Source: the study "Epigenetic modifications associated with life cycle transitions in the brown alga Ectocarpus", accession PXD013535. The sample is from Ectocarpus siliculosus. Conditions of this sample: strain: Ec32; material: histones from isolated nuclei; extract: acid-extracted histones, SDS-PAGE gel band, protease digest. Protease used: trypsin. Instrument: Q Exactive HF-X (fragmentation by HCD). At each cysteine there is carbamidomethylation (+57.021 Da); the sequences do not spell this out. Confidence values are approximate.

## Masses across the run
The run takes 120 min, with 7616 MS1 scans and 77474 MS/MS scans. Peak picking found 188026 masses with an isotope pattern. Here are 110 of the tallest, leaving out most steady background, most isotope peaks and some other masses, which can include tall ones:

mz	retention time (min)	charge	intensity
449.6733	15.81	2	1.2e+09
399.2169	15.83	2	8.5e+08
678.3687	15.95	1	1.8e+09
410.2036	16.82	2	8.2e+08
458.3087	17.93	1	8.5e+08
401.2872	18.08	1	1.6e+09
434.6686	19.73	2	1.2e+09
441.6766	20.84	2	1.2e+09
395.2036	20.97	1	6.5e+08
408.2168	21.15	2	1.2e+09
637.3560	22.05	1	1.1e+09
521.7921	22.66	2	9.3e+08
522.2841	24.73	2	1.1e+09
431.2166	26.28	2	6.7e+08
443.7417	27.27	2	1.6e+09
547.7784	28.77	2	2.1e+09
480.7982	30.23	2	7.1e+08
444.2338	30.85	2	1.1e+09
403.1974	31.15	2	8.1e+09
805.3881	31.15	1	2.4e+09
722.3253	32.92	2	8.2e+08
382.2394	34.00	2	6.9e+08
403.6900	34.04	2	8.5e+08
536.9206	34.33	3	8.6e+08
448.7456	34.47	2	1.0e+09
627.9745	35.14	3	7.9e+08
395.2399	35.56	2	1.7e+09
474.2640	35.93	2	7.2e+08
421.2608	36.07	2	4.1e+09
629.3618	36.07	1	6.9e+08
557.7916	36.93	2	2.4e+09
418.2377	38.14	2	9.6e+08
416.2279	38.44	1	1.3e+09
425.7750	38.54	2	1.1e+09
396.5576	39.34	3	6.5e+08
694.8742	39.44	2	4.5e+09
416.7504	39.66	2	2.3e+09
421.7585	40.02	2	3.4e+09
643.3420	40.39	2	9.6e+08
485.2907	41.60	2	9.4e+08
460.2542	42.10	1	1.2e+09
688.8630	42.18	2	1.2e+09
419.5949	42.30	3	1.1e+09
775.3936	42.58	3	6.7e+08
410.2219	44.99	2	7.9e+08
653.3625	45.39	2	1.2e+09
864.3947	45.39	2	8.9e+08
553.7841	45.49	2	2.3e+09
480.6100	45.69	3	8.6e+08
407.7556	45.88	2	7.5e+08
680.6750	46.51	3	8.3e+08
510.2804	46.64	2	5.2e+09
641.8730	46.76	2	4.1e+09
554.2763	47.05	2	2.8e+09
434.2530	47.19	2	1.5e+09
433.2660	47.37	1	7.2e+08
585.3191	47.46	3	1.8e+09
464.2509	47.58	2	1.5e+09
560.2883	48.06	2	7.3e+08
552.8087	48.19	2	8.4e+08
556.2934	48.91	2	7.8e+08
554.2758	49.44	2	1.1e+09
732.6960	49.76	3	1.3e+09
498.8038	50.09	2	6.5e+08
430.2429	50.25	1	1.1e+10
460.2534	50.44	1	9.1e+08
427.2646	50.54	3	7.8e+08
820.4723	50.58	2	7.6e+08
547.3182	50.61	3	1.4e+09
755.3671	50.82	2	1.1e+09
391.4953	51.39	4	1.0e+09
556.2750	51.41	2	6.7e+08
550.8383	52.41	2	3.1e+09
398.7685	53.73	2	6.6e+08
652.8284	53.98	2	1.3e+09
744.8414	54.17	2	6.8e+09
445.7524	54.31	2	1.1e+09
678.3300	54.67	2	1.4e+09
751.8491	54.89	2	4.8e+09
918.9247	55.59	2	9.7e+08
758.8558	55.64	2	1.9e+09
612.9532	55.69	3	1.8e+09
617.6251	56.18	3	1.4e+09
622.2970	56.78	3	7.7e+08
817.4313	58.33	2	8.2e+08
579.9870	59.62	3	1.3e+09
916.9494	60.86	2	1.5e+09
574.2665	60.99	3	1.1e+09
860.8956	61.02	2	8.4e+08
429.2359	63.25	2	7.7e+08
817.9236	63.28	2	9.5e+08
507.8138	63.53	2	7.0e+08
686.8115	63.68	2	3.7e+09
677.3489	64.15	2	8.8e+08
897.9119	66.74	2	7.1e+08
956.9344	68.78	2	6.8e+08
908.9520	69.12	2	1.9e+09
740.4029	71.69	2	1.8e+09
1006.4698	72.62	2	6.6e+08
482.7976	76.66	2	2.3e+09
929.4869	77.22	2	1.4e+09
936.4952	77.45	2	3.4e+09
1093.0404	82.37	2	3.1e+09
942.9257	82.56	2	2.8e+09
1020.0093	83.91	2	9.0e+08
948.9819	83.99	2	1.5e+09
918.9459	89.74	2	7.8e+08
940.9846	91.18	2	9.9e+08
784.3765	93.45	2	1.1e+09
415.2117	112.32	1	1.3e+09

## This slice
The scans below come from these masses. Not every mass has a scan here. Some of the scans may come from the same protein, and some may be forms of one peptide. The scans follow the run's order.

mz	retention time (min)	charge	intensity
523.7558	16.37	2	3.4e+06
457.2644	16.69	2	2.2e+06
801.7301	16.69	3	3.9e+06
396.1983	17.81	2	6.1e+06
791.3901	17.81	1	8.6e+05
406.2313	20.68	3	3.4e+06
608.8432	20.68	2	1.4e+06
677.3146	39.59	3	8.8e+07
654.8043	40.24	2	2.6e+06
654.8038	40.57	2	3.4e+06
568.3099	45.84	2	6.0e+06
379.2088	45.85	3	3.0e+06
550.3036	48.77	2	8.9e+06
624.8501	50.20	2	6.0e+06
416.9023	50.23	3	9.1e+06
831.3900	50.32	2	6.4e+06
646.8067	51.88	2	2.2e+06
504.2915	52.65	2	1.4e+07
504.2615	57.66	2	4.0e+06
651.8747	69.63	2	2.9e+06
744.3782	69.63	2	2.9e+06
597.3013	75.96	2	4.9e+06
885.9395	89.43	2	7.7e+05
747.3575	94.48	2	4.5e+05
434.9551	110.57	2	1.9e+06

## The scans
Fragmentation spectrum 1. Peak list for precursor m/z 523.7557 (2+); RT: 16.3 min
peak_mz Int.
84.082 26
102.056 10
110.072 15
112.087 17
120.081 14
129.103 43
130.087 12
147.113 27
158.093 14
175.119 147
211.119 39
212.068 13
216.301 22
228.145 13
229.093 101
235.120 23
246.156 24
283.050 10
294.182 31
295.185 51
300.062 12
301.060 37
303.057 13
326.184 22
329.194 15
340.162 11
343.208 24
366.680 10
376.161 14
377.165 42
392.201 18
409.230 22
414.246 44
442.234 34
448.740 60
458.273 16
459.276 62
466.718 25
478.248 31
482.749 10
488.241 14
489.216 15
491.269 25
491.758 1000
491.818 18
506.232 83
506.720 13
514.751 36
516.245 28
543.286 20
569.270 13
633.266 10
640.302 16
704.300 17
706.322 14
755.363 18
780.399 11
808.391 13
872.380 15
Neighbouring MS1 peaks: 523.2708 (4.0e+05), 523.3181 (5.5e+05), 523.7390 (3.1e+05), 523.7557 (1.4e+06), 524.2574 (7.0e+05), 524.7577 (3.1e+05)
Identified fragments:
ion	m/z
imm(E)	102.056
imm(R-NH3)	112.087
y1-NH3	158.093
y1	175.119
b2-NH3	211.119
b2	228.145
y2	246.156
y3-NH3	326.184
a3	329.194
b3-NH3	340.162
y3	343.208
y4	414.246
y8++	488.241
precursor-CH4SO++	491.758
precursor-H2O++	514.751
y5	543.286
b5-CH4SO	569.270
b5	633.266
b6-CH4SO	640.302
b6	704.300
y7-CH4SO	755.363
b8-CH4SO	808.391
b8	872.380
Peptide call: AREM(+15.99)EAPAR
Confidence in the match: 99%
Alternative assignments: none in contention
Protein: Insulysin (Esi_0007_0230, D8LRX2)

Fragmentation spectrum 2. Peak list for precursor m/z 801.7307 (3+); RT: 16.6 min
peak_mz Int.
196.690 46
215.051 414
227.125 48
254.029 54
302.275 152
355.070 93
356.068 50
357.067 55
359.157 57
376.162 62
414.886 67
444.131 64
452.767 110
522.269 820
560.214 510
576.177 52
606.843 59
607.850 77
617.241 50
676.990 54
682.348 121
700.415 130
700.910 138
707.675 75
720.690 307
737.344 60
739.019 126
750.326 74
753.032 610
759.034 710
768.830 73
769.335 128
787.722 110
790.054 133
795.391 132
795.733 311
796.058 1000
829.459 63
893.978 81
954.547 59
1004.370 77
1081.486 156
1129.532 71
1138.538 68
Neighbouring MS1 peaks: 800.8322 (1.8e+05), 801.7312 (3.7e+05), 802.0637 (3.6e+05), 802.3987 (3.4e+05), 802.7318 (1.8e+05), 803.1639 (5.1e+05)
Identified fragments: none made
Peptide call: not identified

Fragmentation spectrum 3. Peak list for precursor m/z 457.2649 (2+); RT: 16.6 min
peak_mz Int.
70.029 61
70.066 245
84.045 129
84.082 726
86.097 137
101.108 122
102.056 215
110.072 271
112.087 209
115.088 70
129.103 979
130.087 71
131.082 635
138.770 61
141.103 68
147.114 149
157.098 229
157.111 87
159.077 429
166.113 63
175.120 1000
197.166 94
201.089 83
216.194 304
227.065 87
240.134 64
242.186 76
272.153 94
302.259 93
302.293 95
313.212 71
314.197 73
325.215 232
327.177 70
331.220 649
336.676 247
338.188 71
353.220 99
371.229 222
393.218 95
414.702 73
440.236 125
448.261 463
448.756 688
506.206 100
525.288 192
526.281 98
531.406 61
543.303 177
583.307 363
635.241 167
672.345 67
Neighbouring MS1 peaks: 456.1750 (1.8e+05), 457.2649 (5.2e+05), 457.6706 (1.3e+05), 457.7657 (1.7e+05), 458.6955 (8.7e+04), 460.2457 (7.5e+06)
Identified fragments:
ion	m/z
imm(P)	70.066
imm(E-H2O)	84.045
imm(K-NH3)	84.082
imm(L/I)	86.097
a1	101.108
imm(E)	102.056
imm(R-NH3)	112.087
y1-H2O	157.111
y1	175.120
b2	242.186
y4++	272.153
y2-H2O	313.212
y2-NH3	314.197
y2	331.220
y5++	336.676
b3-H2O	353.220
b3	371.229
y6++	393.218
precursor-H2O++	448.261
precursor-NH3++	448.756
y4-H2O	525.288
y4-NH3	526.281
y4	543.303
b5	583.307
y5	672.345
Peptide call: KLEPDRR
Confidence in the match: 70%
Alternative assignments: none in contention
Protein: Insulysin (Esi_0007_0230, D8LRX2), if the peptide is right

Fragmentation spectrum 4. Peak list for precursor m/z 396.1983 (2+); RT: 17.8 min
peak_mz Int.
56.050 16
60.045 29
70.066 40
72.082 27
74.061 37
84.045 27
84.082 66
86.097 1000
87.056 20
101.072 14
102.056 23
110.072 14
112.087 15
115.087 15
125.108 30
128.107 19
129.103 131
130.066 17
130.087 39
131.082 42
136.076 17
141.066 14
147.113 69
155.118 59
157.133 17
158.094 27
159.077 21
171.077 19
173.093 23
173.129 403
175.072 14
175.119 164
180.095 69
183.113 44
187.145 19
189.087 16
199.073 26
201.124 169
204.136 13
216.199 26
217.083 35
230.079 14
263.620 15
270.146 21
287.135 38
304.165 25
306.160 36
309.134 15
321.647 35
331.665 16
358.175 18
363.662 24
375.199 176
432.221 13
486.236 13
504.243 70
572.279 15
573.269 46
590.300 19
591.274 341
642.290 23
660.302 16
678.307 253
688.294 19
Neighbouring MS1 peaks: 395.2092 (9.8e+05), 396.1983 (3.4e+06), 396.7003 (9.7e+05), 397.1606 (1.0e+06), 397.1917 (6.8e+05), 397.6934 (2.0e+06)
Identified fragments:
ion	m/z
imm(S)	60.045
imm(E-H2O)	84.045
imm(L/I)	86.097
imm(E)	102.056
imm(R-NH3)	112.087
y1-NH3	158.094
a2	173.129
internal-SS	175.072
y1	175.119
b2-H2O	183.113
internal-SE-CO	189.087
internal-SE-H2O	199.073
b2	201.124
internal-SE	217.083
b3-H2O	270.146
y2-NH3	287.135
y2	304.165
y3-NH3	358.175
y3	375.199
y4-H2O	486.236
y4	504.243
y5-H2O	573.269
y5	591.274
y6-H2O	660.302
y6	678.307
Peptide call: LSSEAER
Confidence in the match: 98%
Alternative assignments: none in contention
Protein: Insulysin (Esi_0007_0230, D8LRX2)

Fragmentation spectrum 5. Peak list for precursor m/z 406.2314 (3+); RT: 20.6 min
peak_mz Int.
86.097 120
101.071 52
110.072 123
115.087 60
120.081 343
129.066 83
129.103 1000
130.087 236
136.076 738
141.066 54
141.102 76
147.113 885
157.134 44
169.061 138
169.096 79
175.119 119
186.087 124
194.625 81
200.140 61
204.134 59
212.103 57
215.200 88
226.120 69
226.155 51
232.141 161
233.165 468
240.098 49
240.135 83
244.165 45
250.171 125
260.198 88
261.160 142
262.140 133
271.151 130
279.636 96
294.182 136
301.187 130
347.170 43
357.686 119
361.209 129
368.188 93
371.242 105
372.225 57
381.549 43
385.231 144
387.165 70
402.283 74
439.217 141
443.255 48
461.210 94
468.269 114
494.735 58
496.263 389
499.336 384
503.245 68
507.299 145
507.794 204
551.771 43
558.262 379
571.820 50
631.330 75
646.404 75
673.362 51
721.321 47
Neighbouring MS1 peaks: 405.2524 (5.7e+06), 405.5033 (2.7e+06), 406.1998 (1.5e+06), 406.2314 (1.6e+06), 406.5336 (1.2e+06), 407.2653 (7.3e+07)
Identified fragments:
ion	m/z
imm(Q)	101.071
imm(F)	120.081
y1-H2O	129.103
y1-NH3	130.087
y1	147.113
b2-NH3	169.061
b2	186.087
y4++	250.171
y3	402.283
y4	499.336
y8-H2O++	507.299
y8-NH3++	507.794
y9-NH3++	571.820
y5	646.404
Peptide call: GQQEKFPVRK
Confidence in the match: 99%
Alternative assignments: none in contention
Protein: Insulysin (Esi_0007_0230, D8LRX2)

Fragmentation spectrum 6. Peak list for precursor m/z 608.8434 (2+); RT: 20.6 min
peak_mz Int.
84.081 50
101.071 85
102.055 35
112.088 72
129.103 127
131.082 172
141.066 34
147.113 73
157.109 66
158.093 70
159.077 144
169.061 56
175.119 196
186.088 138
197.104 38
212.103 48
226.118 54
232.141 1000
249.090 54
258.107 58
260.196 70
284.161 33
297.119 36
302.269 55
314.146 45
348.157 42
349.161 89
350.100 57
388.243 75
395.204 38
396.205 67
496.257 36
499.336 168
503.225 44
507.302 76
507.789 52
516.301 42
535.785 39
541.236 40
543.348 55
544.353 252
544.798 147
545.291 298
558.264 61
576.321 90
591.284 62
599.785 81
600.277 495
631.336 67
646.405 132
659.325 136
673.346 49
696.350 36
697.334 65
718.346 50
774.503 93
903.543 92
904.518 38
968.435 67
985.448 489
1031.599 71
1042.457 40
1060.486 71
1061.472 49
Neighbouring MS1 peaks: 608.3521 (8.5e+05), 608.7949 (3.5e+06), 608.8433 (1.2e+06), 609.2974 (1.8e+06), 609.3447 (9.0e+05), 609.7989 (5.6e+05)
The same neutral mass as scan 5, in a different charge state and at about the same time. Shared peaks include that scan's b2, y1, y4 and y5.
Identified fragments:
ion	m/z
imm(K-NH3)	84.081
imm(Q)	101.071
imm(E)	102.055
imm(R-NH3)	112.088
y1-H2O	129.103
y1	147.113
a2	158.093
b2-NH3	169.061
b2	186.088
b3-NH3	297.119
b3	314.146
y4	499.336
y8-H2O++	507.302
y8-NH3++	507.789
y8++	516.301
b9++	535.785
y5	646.405
b6	718.346
y6	774.503
y7	903.543
y8	1031.599
Peptide call: GQQEKFPVRK
Confidence in the match: 99%
Alternative assignments: none in contention
Protein: Insulysin (Esi_0007_0230, D8LRX2)
Apparently also in the isolation window: RGGPQYPNDGR, charge 2, m/z 608.80; its peaks: y1 175.119, y2 232.141, y5 558.264, b6 659.325, b9 985.448, y10 1060.486

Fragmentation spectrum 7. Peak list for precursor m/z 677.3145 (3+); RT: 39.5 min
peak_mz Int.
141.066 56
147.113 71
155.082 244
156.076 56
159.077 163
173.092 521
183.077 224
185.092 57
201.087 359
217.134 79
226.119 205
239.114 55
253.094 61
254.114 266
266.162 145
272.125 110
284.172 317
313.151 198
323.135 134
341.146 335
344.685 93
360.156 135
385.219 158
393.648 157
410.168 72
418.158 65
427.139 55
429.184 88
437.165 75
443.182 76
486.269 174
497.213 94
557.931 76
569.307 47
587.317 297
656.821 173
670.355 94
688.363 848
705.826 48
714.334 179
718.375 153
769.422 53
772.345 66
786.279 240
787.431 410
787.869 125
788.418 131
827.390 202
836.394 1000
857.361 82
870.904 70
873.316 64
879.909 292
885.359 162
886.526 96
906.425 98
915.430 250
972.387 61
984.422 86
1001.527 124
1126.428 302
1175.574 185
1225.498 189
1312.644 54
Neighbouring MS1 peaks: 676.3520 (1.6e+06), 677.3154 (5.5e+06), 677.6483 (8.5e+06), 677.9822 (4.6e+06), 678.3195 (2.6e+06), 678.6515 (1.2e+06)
Identified fragments:
ion	m/z
a2	173.092
b2-H2O	183.077
b2	201.087
b3-H2O	254.114
b3	272.125
y21-H2O++	870.904
y21++	879.909
y22-H2O++	906.425
y22++	915.430
Peptide call: (+42.01)-SAAPASSGGTAAGGGGGGENKGNR
Confidence in the match: 40%
Alternative assignments: none in contention
Protein: Spermatogenesis-associated protein 20-like TRX domain-containing protein (Esi_0003_0009, D7FVT0), if the peptide is right

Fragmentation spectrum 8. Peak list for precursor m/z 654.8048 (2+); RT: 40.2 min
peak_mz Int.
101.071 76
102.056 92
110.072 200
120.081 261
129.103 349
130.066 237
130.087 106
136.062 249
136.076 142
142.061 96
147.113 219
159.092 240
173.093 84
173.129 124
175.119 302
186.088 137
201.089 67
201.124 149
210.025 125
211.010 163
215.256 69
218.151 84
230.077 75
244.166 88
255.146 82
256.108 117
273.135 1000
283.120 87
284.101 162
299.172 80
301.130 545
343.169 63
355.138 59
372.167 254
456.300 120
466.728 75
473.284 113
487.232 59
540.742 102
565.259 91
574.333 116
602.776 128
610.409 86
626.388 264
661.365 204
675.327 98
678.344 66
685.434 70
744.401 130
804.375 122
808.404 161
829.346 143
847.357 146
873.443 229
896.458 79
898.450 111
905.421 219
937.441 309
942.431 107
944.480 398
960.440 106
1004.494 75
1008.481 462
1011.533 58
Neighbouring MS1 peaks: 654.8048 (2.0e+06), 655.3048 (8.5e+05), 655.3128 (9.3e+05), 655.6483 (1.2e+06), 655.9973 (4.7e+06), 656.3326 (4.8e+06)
Identified fragments:
ion	m/z
imm(Q)	101.071
imm(E)	102.056
imm(W)	159.092
y1	175.119
a2	273.135
b2-H2O	283.120
b2-NH3	284.101
internal-GQL	299.172
b2	301.130
b3-NH3	355.138
b3	372.167
y4	473.284
y5	574.333
y6	661.365
y7-CH4SO	744.401
y7	808.404
b8-CH4SO	829.346
y8-CH4SO	873.443
y8	937.441
y9-CH4SO	944.480
y9	1008.481
Peptide call: NWAEM(+15.99)STGQLR
Confidence in the match: 99%
Alternative assignments: none in contention
Protein: Insulysin (Esi_0007_0230, D8LRX2)
Apparently also in the isolation window: FGSSHTETIVTEDQDVAK, charge 3, m/z 655.31; its peaks: y1 147.113, y2 218.151, y7 804.375, b8 847.357, y8 905.421, b9 960.440, y9 1004.494

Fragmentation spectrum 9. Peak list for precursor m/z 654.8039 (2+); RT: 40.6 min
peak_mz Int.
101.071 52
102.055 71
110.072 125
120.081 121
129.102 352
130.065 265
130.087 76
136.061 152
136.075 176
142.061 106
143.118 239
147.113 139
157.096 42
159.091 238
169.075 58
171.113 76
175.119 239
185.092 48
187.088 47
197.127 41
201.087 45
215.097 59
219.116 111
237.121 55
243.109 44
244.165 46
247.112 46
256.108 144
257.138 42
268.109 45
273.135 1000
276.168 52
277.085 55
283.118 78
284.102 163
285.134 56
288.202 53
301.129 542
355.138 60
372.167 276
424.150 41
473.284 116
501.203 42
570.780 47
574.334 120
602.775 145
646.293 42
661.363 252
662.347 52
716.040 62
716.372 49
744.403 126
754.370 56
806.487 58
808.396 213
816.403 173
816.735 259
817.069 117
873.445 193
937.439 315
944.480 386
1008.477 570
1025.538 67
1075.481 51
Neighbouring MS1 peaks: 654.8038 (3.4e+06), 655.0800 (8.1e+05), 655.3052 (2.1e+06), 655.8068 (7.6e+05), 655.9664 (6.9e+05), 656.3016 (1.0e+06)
Same precursor as scan 8 and at about the same time. Recurring here: that scan's b3, y1, y4, y5, y6, y7, y8 and y9.
Identified fragments:
ion	m/z
imm(Q)	101.071
imm(E)	102.055
imm(W)	159.091
y1	175.119
internal-AE	201.087
a2	273.135
internal-EM(+15.99)	277.085
b2-H2O	283.118
b2-NH3	284.102
y2	288.202
b2	301.129
b3-NH3	355.138
b3	372.167
y4	473.284
b4	501.203
y5	574.334
precursor-NH3++	646.293
y6	661.363
y7-CH4SO	744.403
y7	808.396
y8-CH4SO	873.445
y8	937.439
y9-CH4SO	944.480
y9	1008.477
Peptide call: NWAEM(+15.99)STGQLR
Confidence in the match: 99%
Alternative assignments: none in contention
Protein: Insulysin (Esi_0007_0230, D8LRX2)

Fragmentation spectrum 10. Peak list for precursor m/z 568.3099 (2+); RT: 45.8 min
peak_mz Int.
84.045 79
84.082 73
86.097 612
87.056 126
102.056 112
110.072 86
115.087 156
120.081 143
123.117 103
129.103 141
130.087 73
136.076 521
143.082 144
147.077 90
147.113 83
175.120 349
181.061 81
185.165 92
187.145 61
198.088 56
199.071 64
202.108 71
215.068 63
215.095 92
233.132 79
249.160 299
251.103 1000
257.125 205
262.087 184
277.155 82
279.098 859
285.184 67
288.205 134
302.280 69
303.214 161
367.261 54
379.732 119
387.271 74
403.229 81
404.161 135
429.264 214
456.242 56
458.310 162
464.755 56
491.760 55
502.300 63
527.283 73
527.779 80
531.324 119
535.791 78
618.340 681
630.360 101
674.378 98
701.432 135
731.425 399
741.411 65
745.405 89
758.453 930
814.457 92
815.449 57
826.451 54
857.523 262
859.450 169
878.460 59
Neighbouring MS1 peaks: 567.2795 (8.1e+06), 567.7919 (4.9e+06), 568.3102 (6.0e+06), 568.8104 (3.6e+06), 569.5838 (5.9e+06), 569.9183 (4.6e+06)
Identified fragments:
ion	m/z
imm(K-NH3)	84.082
imm(L/I)	86.097
y1-H2O	129.103
y1-NH3	130.087
imm(Y)	136.076
y1	147.113
a2	251.103
b2	279.098
y2	303.214
y7++	379.732
y8++	429.264
y4	531.324
y6	701.432
y7	758.453
y8	857.523
Peptide call: DYVGGLIDRK
Confidence in the match: 99%
Alternative assignments: none in contention
Protein: Insulysin (Esi_0007_0230, D8LRX2)
Apparently also in the isolation window: AANM(+15.99)ICAVLR, charge 2, m/z 567.79; its peaks: b2 143.082, y1 175.120, b3 257.125, y2 288.205, y3 387.271, b4 404.161, y4 458.310, y5 618.340, y6 731.425, y7 878.460

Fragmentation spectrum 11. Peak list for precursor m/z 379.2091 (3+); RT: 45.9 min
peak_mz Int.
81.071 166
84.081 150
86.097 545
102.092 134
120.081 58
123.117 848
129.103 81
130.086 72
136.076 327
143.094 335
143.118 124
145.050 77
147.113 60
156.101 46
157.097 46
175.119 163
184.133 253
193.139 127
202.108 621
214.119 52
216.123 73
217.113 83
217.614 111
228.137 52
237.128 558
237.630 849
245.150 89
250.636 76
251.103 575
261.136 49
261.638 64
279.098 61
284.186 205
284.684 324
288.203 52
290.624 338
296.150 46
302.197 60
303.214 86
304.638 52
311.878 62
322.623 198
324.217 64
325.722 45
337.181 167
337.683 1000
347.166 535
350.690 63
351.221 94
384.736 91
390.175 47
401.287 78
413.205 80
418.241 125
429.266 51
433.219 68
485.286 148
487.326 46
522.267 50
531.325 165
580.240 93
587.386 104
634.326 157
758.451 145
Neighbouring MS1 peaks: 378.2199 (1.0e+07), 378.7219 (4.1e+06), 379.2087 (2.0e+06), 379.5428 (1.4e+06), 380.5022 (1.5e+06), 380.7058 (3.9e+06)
Same neutral mass as scan 10, in a different charge state and at about the same time. Shared peaks include scan 10's b2, y1, y2, y4, y7 and y8++.
Identified fragments:
ion	m/z
imm(K-NH3)	84.081
imm(L/I)	86.097
y1-H2O	129.103
y1-NH3	130.086
imm(Y)	136.076
y1	147.113
a2	251.103
b2	279.098
y2	303.214
y6++	351.221
y3	418.241
y8++	429.266
y4	531.325
y7	758.451
Peptide call: DYVGGLIDRK
Confidence in the match: 99%
Alternative assignments: none in contention
Protein: Insulysin (Esi_0007_0230, D8LRX2)

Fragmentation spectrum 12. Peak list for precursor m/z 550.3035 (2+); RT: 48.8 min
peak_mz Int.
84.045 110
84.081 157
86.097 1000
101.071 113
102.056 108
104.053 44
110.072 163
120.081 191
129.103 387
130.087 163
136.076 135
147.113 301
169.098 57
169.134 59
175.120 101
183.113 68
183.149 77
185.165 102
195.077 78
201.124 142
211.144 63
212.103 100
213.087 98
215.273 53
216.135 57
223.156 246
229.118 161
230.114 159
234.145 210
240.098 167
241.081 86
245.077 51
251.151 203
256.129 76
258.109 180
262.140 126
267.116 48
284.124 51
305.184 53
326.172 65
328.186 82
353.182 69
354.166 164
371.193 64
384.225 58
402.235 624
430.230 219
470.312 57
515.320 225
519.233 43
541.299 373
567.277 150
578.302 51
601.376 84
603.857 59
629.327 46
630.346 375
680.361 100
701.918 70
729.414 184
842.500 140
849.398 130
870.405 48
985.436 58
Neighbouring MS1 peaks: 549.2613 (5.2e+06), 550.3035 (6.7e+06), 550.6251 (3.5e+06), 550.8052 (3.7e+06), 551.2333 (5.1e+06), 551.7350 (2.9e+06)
Identified fragments:
ion	m/z
imm(E-H2O)	84.045
imm(K-NH3)	84.081
imm(L/I)	86.097
a1	101.071
imm(E)	102.056
y1-H2O	129.103
y1-NH3	130.087
y1	147.113
internal-PA	169.098
internal-LP-CO	183.149
internal-DL-CO	201.124
internal-LP	211.144
y2-H2O	216.135
internal-DL	229.118
a2	230.114
y2	234.145
b2-H2O	240.098
b2-NH3	241.081
internal-PAS	256.129
b2	258.109
y3	305.184
internal-DLP	326.172
internal-LVD	328.186
b3-H2O	353.182
b3-NH3	354.166
b3	371.193
y4-H2O	384.225
y4	402.235
y5	515.320
precursor-H2O++	541.299
b5-H2O	567.277
y6	630.346
b6-H2O	680.361
y7	729.414
y8	842.500
Peptide call: QELVDLPASK
Confidence in the match: 99%
Alternative assignments: none in contention
Protein: Insulysin (Esi_0007_0230, D8LRX2)

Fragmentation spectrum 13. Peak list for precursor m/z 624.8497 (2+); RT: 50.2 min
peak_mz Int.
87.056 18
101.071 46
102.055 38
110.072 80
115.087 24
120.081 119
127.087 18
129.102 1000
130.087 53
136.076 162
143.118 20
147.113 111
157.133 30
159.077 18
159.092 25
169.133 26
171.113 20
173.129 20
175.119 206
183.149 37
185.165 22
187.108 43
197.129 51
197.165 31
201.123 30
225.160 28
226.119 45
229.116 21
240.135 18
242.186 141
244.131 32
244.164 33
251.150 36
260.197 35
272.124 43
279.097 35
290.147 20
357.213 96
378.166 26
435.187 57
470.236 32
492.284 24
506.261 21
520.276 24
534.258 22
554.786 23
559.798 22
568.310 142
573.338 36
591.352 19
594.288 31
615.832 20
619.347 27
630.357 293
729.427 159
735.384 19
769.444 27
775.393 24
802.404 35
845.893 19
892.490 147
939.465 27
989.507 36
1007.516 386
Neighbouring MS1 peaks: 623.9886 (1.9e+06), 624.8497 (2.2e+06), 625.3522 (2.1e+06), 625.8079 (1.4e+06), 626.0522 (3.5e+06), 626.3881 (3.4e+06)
Identified fragments:
ion	m/z
imm(Y)	136.076
internal-GL-CO	143.118
internal-GL	171.113
y1	175.119
b2-NH3	225.160
b2	242.186
internal-KD	244.131
internal-DY	279.097
y2	290.147
b3	357.213
internal-DYV	378.166
internal-DYVG	435.187
a4	492.284
internal-KDYV	506.261
b4	520.276
y10-NH3++	559.798
y10++	568.310
y5	573.338
a5	591.352
b5	619.347
y6	630.357
y7	729.427
y8	892.490
y9-H2O	989.507
y9	1007.516
Peptide call: LKDYVGGLIDR
Confidence in the match: 99%
Alternative assignments: none in contention
Protein: Insulysin (Esi_0007_0230, D8LRX2)

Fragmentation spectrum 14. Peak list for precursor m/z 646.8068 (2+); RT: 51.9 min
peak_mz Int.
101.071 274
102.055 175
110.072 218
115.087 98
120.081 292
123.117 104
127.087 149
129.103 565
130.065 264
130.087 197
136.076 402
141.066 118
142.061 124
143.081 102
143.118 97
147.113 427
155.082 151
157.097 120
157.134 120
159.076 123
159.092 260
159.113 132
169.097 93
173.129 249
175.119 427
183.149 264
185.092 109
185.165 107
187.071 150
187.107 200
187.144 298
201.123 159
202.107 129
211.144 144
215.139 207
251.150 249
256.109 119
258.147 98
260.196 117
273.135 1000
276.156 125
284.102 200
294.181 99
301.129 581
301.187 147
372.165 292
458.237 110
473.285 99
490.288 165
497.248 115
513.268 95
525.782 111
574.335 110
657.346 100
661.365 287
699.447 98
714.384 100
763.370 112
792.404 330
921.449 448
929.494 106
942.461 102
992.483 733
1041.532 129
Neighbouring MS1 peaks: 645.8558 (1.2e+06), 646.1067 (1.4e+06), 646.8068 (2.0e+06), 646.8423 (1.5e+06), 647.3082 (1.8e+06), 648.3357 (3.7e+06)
Compared with scan 9, this peptide measures about 15.99 Da lighter. Recurring here: that scan's b2, b3, y1, y4, y5 and y6. Shifted by that mass: that scan's y7 to 792.404, y8 to 921.449, y9 to 992.483.
Identified fragments:
ion	m/z
imm(Q)	101.071
imm(E)	102.055
imm(W)	159.092
y1	175.119
a2	273.135
b2-NH3	284.102
b2	301.129
b3	372.165
y4	473.285
y5	574.335
y6	661.365
y7	792.404
y8	921.449
y9	992.483
Peptide call: NWAEMSTGQLR
Confidence in the match: 99%
Alternative assignments: none in contention
Protein: Insulysin (Esi_0007_0230, D8LRX2)

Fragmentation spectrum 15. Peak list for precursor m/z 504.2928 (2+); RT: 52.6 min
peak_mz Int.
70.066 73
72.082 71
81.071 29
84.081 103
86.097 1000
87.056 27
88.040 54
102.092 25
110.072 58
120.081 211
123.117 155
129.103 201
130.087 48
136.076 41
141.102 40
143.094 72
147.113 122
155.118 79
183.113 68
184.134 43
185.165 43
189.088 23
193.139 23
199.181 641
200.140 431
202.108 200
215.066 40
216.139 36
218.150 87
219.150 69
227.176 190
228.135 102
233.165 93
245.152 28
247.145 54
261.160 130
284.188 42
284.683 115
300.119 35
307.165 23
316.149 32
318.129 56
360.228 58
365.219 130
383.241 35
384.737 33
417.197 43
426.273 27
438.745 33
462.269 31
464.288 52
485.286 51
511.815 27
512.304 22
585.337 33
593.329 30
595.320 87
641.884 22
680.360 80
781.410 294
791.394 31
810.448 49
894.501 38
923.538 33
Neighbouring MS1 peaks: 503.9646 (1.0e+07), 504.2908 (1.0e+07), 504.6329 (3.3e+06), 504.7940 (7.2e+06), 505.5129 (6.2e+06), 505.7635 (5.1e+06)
Identified fragments:
ion	m/z
imm(V)	72.082
imm(K-NH3)	84.081
imm(L/I)	86.097
imm(F)	120.081
y1-H2O	129.103
y1-NH3	130.087
y1	147.113
internal-TS	189.088
a2	199.181
y2-H2O	200.140
y2	218.150
internal-VF-CO	219.150
b2	227.176
internal-VF	247.145
internal-TSE-H2O	300.119
internal-SEV	316.149
internal-TSE	318.129
y3	365.219
internal-TSEV	417.197
y8-H2O++	438.745
y4	464.288
y5	593.329
y6	680.360
y7	781.410
y8	894.501
Peptide call: LLTSEVFAK
Confidence in the match: 99%
Alternative assignments: none in contention
Protein: Insulysin (Esi_0007_0230, D8LRX2)
Apparently also in the isolation window: NILFVISKPDVHK, charge 3, m/z 503.96; its peaks: b2 228.135, y3 383.241, y5 595.320, y7 810.448, y8 923.538

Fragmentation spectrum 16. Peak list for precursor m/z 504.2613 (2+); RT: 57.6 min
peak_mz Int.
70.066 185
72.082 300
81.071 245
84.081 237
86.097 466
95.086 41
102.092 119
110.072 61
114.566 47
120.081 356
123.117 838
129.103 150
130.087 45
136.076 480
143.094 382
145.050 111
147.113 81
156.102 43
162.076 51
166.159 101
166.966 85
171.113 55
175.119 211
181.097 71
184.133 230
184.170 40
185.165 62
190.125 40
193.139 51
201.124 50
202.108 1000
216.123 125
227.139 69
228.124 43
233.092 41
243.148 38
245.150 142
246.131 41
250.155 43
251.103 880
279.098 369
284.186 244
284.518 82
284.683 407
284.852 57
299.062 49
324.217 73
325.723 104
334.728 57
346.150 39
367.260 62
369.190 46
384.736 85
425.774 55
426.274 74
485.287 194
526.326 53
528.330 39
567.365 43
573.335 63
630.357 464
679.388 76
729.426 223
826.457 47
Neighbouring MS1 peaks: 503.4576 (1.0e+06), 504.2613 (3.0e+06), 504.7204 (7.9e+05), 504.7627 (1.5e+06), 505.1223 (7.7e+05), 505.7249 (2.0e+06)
Against scan 10, the neutral mass is about 128.10 Da lighter. Recurring here: that scan's b2. Moved by the same mass: scan 10's y2 to 175.119 (y1 here), y6 to 573.335 (y5 here), y7 to 630.357 (y6 here), y8 to 729.426 (y7 here).
Identified fragments:
ion	m/z
imm(V)	72.082
imm(L/I)	86.097
imm(Y)	136.076
y1	175.119
a2	251.103
b2	279.098
y5	573.335
y6	630.357
y7	729.426
Peptide call: DYVGGLIDR
Confidence in the match: 99%
Alternative assignments: none in contention
Protein: Insulysin (Esi_0007_0230, D8LRX2)

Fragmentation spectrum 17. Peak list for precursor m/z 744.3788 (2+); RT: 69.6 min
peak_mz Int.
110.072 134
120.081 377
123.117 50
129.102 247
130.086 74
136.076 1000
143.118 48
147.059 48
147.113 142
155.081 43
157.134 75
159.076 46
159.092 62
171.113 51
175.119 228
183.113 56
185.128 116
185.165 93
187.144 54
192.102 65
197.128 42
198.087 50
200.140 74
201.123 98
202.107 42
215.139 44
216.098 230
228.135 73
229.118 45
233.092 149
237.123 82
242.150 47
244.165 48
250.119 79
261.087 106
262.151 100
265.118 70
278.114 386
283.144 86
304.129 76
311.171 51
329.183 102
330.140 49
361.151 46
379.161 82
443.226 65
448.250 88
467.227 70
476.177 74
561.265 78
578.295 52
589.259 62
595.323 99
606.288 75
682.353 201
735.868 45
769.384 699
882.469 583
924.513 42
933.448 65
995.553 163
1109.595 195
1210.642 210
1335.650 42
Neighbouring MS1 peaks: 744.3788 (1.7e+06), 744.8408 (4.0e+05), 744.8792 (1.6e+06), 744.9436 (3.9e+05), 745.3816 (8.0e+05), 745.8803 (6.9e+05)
Identified fragments:
ion	m/z
imm(F)	120.081
imm(Y)	136.076
y1	175.119
internal-LS-H2O	183.113
internal-NT-H2O	198.087
internal-NL-CO	200.140
internal-LS	201.123
internal-NT	216.098
internal-NL	228.135
a2	250.119
b2-NH3	261.087
y2	262.151
b2	278.114
internal-TNL-H2O	311.171
internal-TNL	329.183
internal-NTN	330.140
b3-H2O	361.151
b3	379.161
internal-NTNL	443.226
y4	448.250
b4-NH3	476.177
y5-NH3	578.295
b5-NH3	589.259
y5	595.323
b5	606.288
y6	682.353
precursor-NH3++	735.868
y7	769.384
y8	882.469
y9	995.553
y10	1109.595
y11	1210.642
Peptide call: YNTNLLSSFSVSR
Confidence in the match: 99%
Alternative assignments: none in contention
Protein: Cytochrome c oxidase subunit 1 (cox1, E6ZES6)

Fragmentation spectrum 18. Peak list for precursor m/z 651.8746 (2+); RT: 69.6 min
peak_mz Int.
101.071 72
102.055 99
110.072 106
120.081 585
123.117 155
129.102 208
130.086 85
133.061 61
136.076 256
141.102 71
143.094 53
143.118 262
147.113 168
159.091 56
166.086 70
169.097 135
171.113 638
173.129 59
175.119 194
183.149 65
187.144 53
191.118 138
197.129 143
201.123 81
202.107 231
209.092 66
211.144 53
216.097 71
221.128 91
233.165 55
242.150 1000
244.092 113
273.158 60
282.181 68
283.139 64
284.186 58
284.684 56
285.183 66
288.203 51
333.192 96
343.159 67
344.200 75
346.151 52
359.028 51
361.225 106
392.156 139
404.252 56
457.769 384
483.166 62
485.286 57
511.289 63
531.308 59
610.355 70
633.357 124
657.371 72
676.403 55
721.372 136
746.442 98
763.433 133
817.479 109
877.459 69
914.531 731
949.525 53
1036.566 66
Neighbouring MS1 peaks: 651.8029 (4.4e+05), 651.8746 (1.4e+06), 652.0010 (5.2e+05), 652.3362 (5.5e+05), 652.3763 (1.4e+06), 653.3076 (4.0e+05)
Identified fragments:
ion	m/z
imm(Q)	101.071
imm(F)	120.081
y1-H2O	129.102
y1-NH3	130.086
internal-PA-CO	141.102
a2	143.118
y1	147.113
internal-PA	169.097
b2	171.113
y2-NH3	201.123
b3	242.150
internal-PAL	282.181
y4	404.252
y9++	457.769
internal-PALTQ	511.289
y10++	531.308
internal-PALTQV	610.355
y6	633.357
y7	746.442
y8	817.479
y9	914.531
Peptide call: GLAFPALTQVSAK
Confidence in the match: 99%
Alternative assignments: none in contention
Protein: Cytochrome c oxidase subunit 1 (cox1, E6ZES6)

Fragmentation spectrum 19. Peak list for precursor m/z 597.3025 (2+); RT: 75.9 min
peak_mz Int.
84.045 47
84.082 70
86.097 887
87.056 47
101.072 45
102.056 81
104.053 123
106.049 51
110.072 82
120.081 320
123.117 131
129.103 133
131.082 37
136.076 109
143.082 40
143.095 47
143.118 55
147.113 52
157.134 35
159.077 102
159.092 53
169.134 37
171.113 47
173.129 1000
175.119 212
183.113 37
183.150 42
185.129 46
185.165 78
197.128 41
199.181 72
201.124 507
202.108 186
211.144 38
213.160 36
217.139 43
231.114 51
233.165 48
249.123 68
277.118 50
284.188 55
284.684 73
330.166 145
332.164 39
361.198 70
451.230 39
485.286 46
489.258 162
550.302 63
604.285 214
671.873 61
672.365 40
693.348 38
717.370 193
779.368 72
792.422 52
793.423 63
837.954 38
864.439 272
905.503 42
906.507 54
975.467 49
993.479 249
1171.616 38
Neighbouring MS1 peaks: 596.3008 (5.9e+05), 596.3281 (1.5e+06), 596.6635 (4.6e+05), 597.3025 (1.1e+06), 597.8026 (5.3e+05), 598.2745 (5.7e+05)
Identified fragments:
ion	m/z
imm(E-H2O)	84.045
imm(L/I)	86.097
imm(Q)	101.072
imm(E)	102.056
imm(F)	120.081
imm(W)	159.092
a2	173.129
y1	175.119
b2-H2O	183.113
b2	201.124
internal-EF-CO	249.123
internal-EF	277.118
b3	330.166
y2	361.198
y3	489.258
y4	604.285
y5	717.370
y6	864.439
y7-H2O	975.467
y7	993.479
Peptide call: SLEFLDQWR
Confidence in the match: 99%
Alternative assignments: none in contention
Protein: Insulysin (Esi_0007_0230, D8LRX2)

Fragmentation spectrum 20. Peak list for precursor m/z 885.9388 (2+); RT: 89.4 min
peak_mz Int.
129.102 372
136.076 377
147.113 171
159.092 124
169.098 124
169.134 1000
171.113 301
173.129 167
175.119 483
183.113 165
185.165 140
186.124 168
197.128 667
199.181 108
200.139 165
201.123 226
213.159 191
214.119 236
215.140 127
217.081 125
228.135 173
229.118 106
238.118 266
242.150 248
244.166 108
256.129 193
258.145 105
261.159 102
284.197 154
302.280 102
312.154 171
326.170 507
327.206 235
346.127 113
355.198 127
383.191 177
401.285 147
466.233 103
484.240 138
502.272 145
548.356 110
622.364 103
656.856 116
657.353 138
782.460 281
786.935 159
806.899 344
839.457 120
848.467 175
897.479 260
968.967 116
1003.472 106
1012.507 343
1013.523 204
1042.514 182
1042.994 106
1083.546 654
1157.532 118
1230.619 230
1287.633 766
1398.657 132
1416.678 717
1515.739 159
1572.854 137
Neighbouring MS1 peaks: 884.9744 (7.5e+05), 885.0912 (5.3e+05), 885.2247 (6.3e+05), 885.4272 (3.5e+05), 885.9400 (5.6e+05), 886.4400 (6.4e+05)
Identified fragments:
ion	m/z
imm(Y)	136.076
internal-PV-CO	169.134
y1	175.119
internal-PV	197.128
internal-VE-CO	201.123
a3	228.135
internal-VE	229.118
b3-H2O	238.118
b3	256.129
internal-FL	261.159
internal-PVE	326.170
b4	355.198
internal-PVEG	383.191
y3	401.285
b5-H2O	466.233
b5	484.240
y4	548.356
y6	782.460
y14++	806.899
y7	897.479
y8	1012.507
y9	1083.546
y10	1230.619
y11	1287.633
y12-H2O	1398.657
y12	1416.678
y13	1515.739
Peptide call: ASPVEGFADDYAFLIR
Confidence in the match: 99%
Alternative assignments: none in contention
Protein: Spermatogenesis-associated protein 20-like TRX domain-containing protein (Esi_0003_0009, D7FVT0)

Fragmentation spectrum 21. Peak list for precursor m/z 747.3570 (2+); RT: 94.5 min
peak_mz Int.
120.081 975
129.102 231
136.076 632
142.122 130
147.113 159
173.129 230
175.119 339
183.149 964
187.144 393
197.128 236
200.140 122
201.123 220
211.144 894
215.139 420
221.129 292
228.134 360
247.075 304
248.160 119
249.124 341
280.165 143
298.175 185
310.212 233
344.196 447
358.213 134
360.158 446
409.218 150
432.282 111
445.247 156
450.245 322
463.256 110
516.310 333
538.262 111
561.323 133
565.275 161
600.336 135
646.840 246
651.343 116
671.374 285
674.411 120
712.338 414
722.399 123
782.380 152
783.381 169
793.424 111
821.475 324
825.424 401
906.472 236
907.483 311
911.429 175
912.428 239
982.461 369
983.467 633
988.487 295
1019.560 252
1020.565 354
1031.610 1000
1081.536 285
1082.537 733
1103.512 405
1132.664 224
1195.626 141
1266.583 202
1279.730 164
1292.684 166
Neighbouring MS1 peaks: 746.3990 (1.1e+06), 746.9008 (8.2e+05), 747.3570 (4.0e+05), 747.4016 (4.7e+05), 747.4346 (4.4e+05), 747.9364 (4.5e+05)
Identified fragments:
ion	m/z
imm(F)	120.081
imm(Y)	136.076
y1	175.119
a3	200.140
b3	228.134
y4	450.245
y5	565.275
y6	712.338
b7	782.380
y7	825.424
b8-H2O	911.429
y8	988.487
y9	1103.512
y10	1266.583
Peptide call: GGIYDYLFDGFAR
Confidence in the match: 99%
Alternative assignments: none in contention
Protein: Spermatogenesis-associated protein 20-like TRX domain-containing protein (Esi_0003_0009, D7FVT0)

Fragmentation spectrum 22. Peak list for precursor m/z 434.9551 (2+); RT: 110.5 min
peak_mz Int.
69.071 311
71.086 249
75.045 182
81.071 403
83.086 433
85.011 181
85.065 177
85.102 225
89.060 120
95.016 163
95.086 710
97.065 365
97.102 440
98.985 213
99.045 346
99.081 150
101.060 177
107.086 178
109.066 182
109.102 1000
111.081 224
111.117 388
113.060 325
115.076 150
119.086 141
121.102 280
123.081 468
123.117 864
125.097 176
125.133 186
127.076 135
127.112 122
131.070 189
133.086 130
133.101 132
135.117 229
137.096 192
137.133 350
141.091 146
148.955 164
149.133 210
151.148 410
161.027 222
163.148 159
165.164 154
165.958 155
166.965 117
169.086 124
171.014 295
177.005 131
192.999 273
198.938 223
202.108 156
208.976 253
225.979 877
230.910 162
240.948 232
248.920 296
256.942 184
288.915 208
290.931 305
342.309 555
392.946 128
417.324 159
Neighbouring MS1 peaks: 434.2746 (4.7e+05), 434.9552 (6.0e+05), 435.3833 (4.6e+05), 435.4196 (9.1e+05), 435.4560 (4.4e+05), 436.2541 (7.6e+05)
Identified fragments: none made
Peptide call: unknown

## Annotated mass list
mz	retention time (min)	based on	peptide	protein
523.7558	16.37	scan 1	AREM(+15.99)EAPAR	Insulysin (D8LRX2)
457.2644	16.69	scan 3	KLEPDRR (uncertain)	Insulysin (D8LRX2), if the peptide is right
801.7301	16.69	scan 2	not assigned	-
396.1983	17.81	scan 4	LSSEAER	Insulysin (D8LRX2)
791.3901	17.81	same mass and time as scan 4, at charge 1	LSSEAER	Insulysin (D8LRX2)
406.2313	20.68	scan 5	GQQEKFPVRK	Insulysin (D8LRX2)
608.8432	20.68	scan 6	GQQEKFPVRK	Insulysin (D8LRX2)
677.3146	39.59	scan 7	(+42.01)-SAAPASSGGTAAGGGGGGENKGNR (only a guess)	Spermatogenesis-associated protein 20-like TRX domain-containing protein (D7FVT0), if the peptide is right
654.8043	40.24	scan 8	NWAEM(+15.99)STGQLR	Insulysin (D8LRX2)
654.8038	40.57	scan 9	NWAEM(+15.99)STGQLR	Insulysin (D8LRX2)
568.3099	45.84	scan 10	DYVGGLIDRK	Insulysin (D8LRX2)
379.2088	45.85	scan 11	DYVGGLIDRK	Insulysin (D8LRX2)
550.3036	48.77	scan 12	QELVDLPASK	Insulysin (D8LRX2)
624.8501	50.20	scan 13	LKDYVGGLIDR	Insulysin (D8LRX2)
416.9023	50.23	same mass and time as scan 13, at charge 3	LKDYVGGLIDR	Insulysin (D8LRX2)
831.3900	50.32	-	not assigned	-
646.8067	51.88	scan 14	NWAEMSTGQLR	Insulysin (D8LRX2)
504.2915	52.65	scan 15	LLTSEVFAK	Insulysin (D8LRX2)
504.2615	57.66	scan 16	DYVGGLIDR	Insulysin (D8LRX2)
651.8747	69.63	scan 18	GLAFPALTQVSAK	cox1
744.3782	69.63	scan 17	YNTNLLSSFSVSR	cox1
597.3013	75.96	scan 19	SLEFLDQWR	Insulysin (D8LRX2)
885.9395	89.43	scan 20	ASPVEGFADDYAFLIR	Spermatogenesis-associated protein 20-like TRX domain-containing protein (D7FVT0)
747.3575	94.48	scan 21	GGIYDYLFDGFAR	Spermatogenesis-associated protein 20-like TRX domain-containing protein (D7FVT0)
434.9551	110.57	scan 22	not assigned	-

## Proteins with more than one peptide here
- Scans 1, 4, 5, 6, 8, 9, 10, 11, 12, 13, 14, 15, 16 and 19: 10 peptides of Insulysin (Esi_0007_0230, D8LRX2). These scans cover residues 668-698, 705-722, 758-766, 769-777 and 790-799 of its 805 residues. Scan 3 may belong here too.
- Scans 17 and 18: 2 peptides of Cytochrome c oxidase subunit 1 (cox1, E6ZES6). These scans cover residues 9-21 and 518-530 of its 530 residues.
- Scans 20 and 21: 2 peptides of Spermatogenesis-associated protein 20-like TRX domain-containing protein (Esi_0003_0009, D7FVT0). These scans cover residues 272-284 and 546-561 of its 808 residues. Scan 7 may belong here too.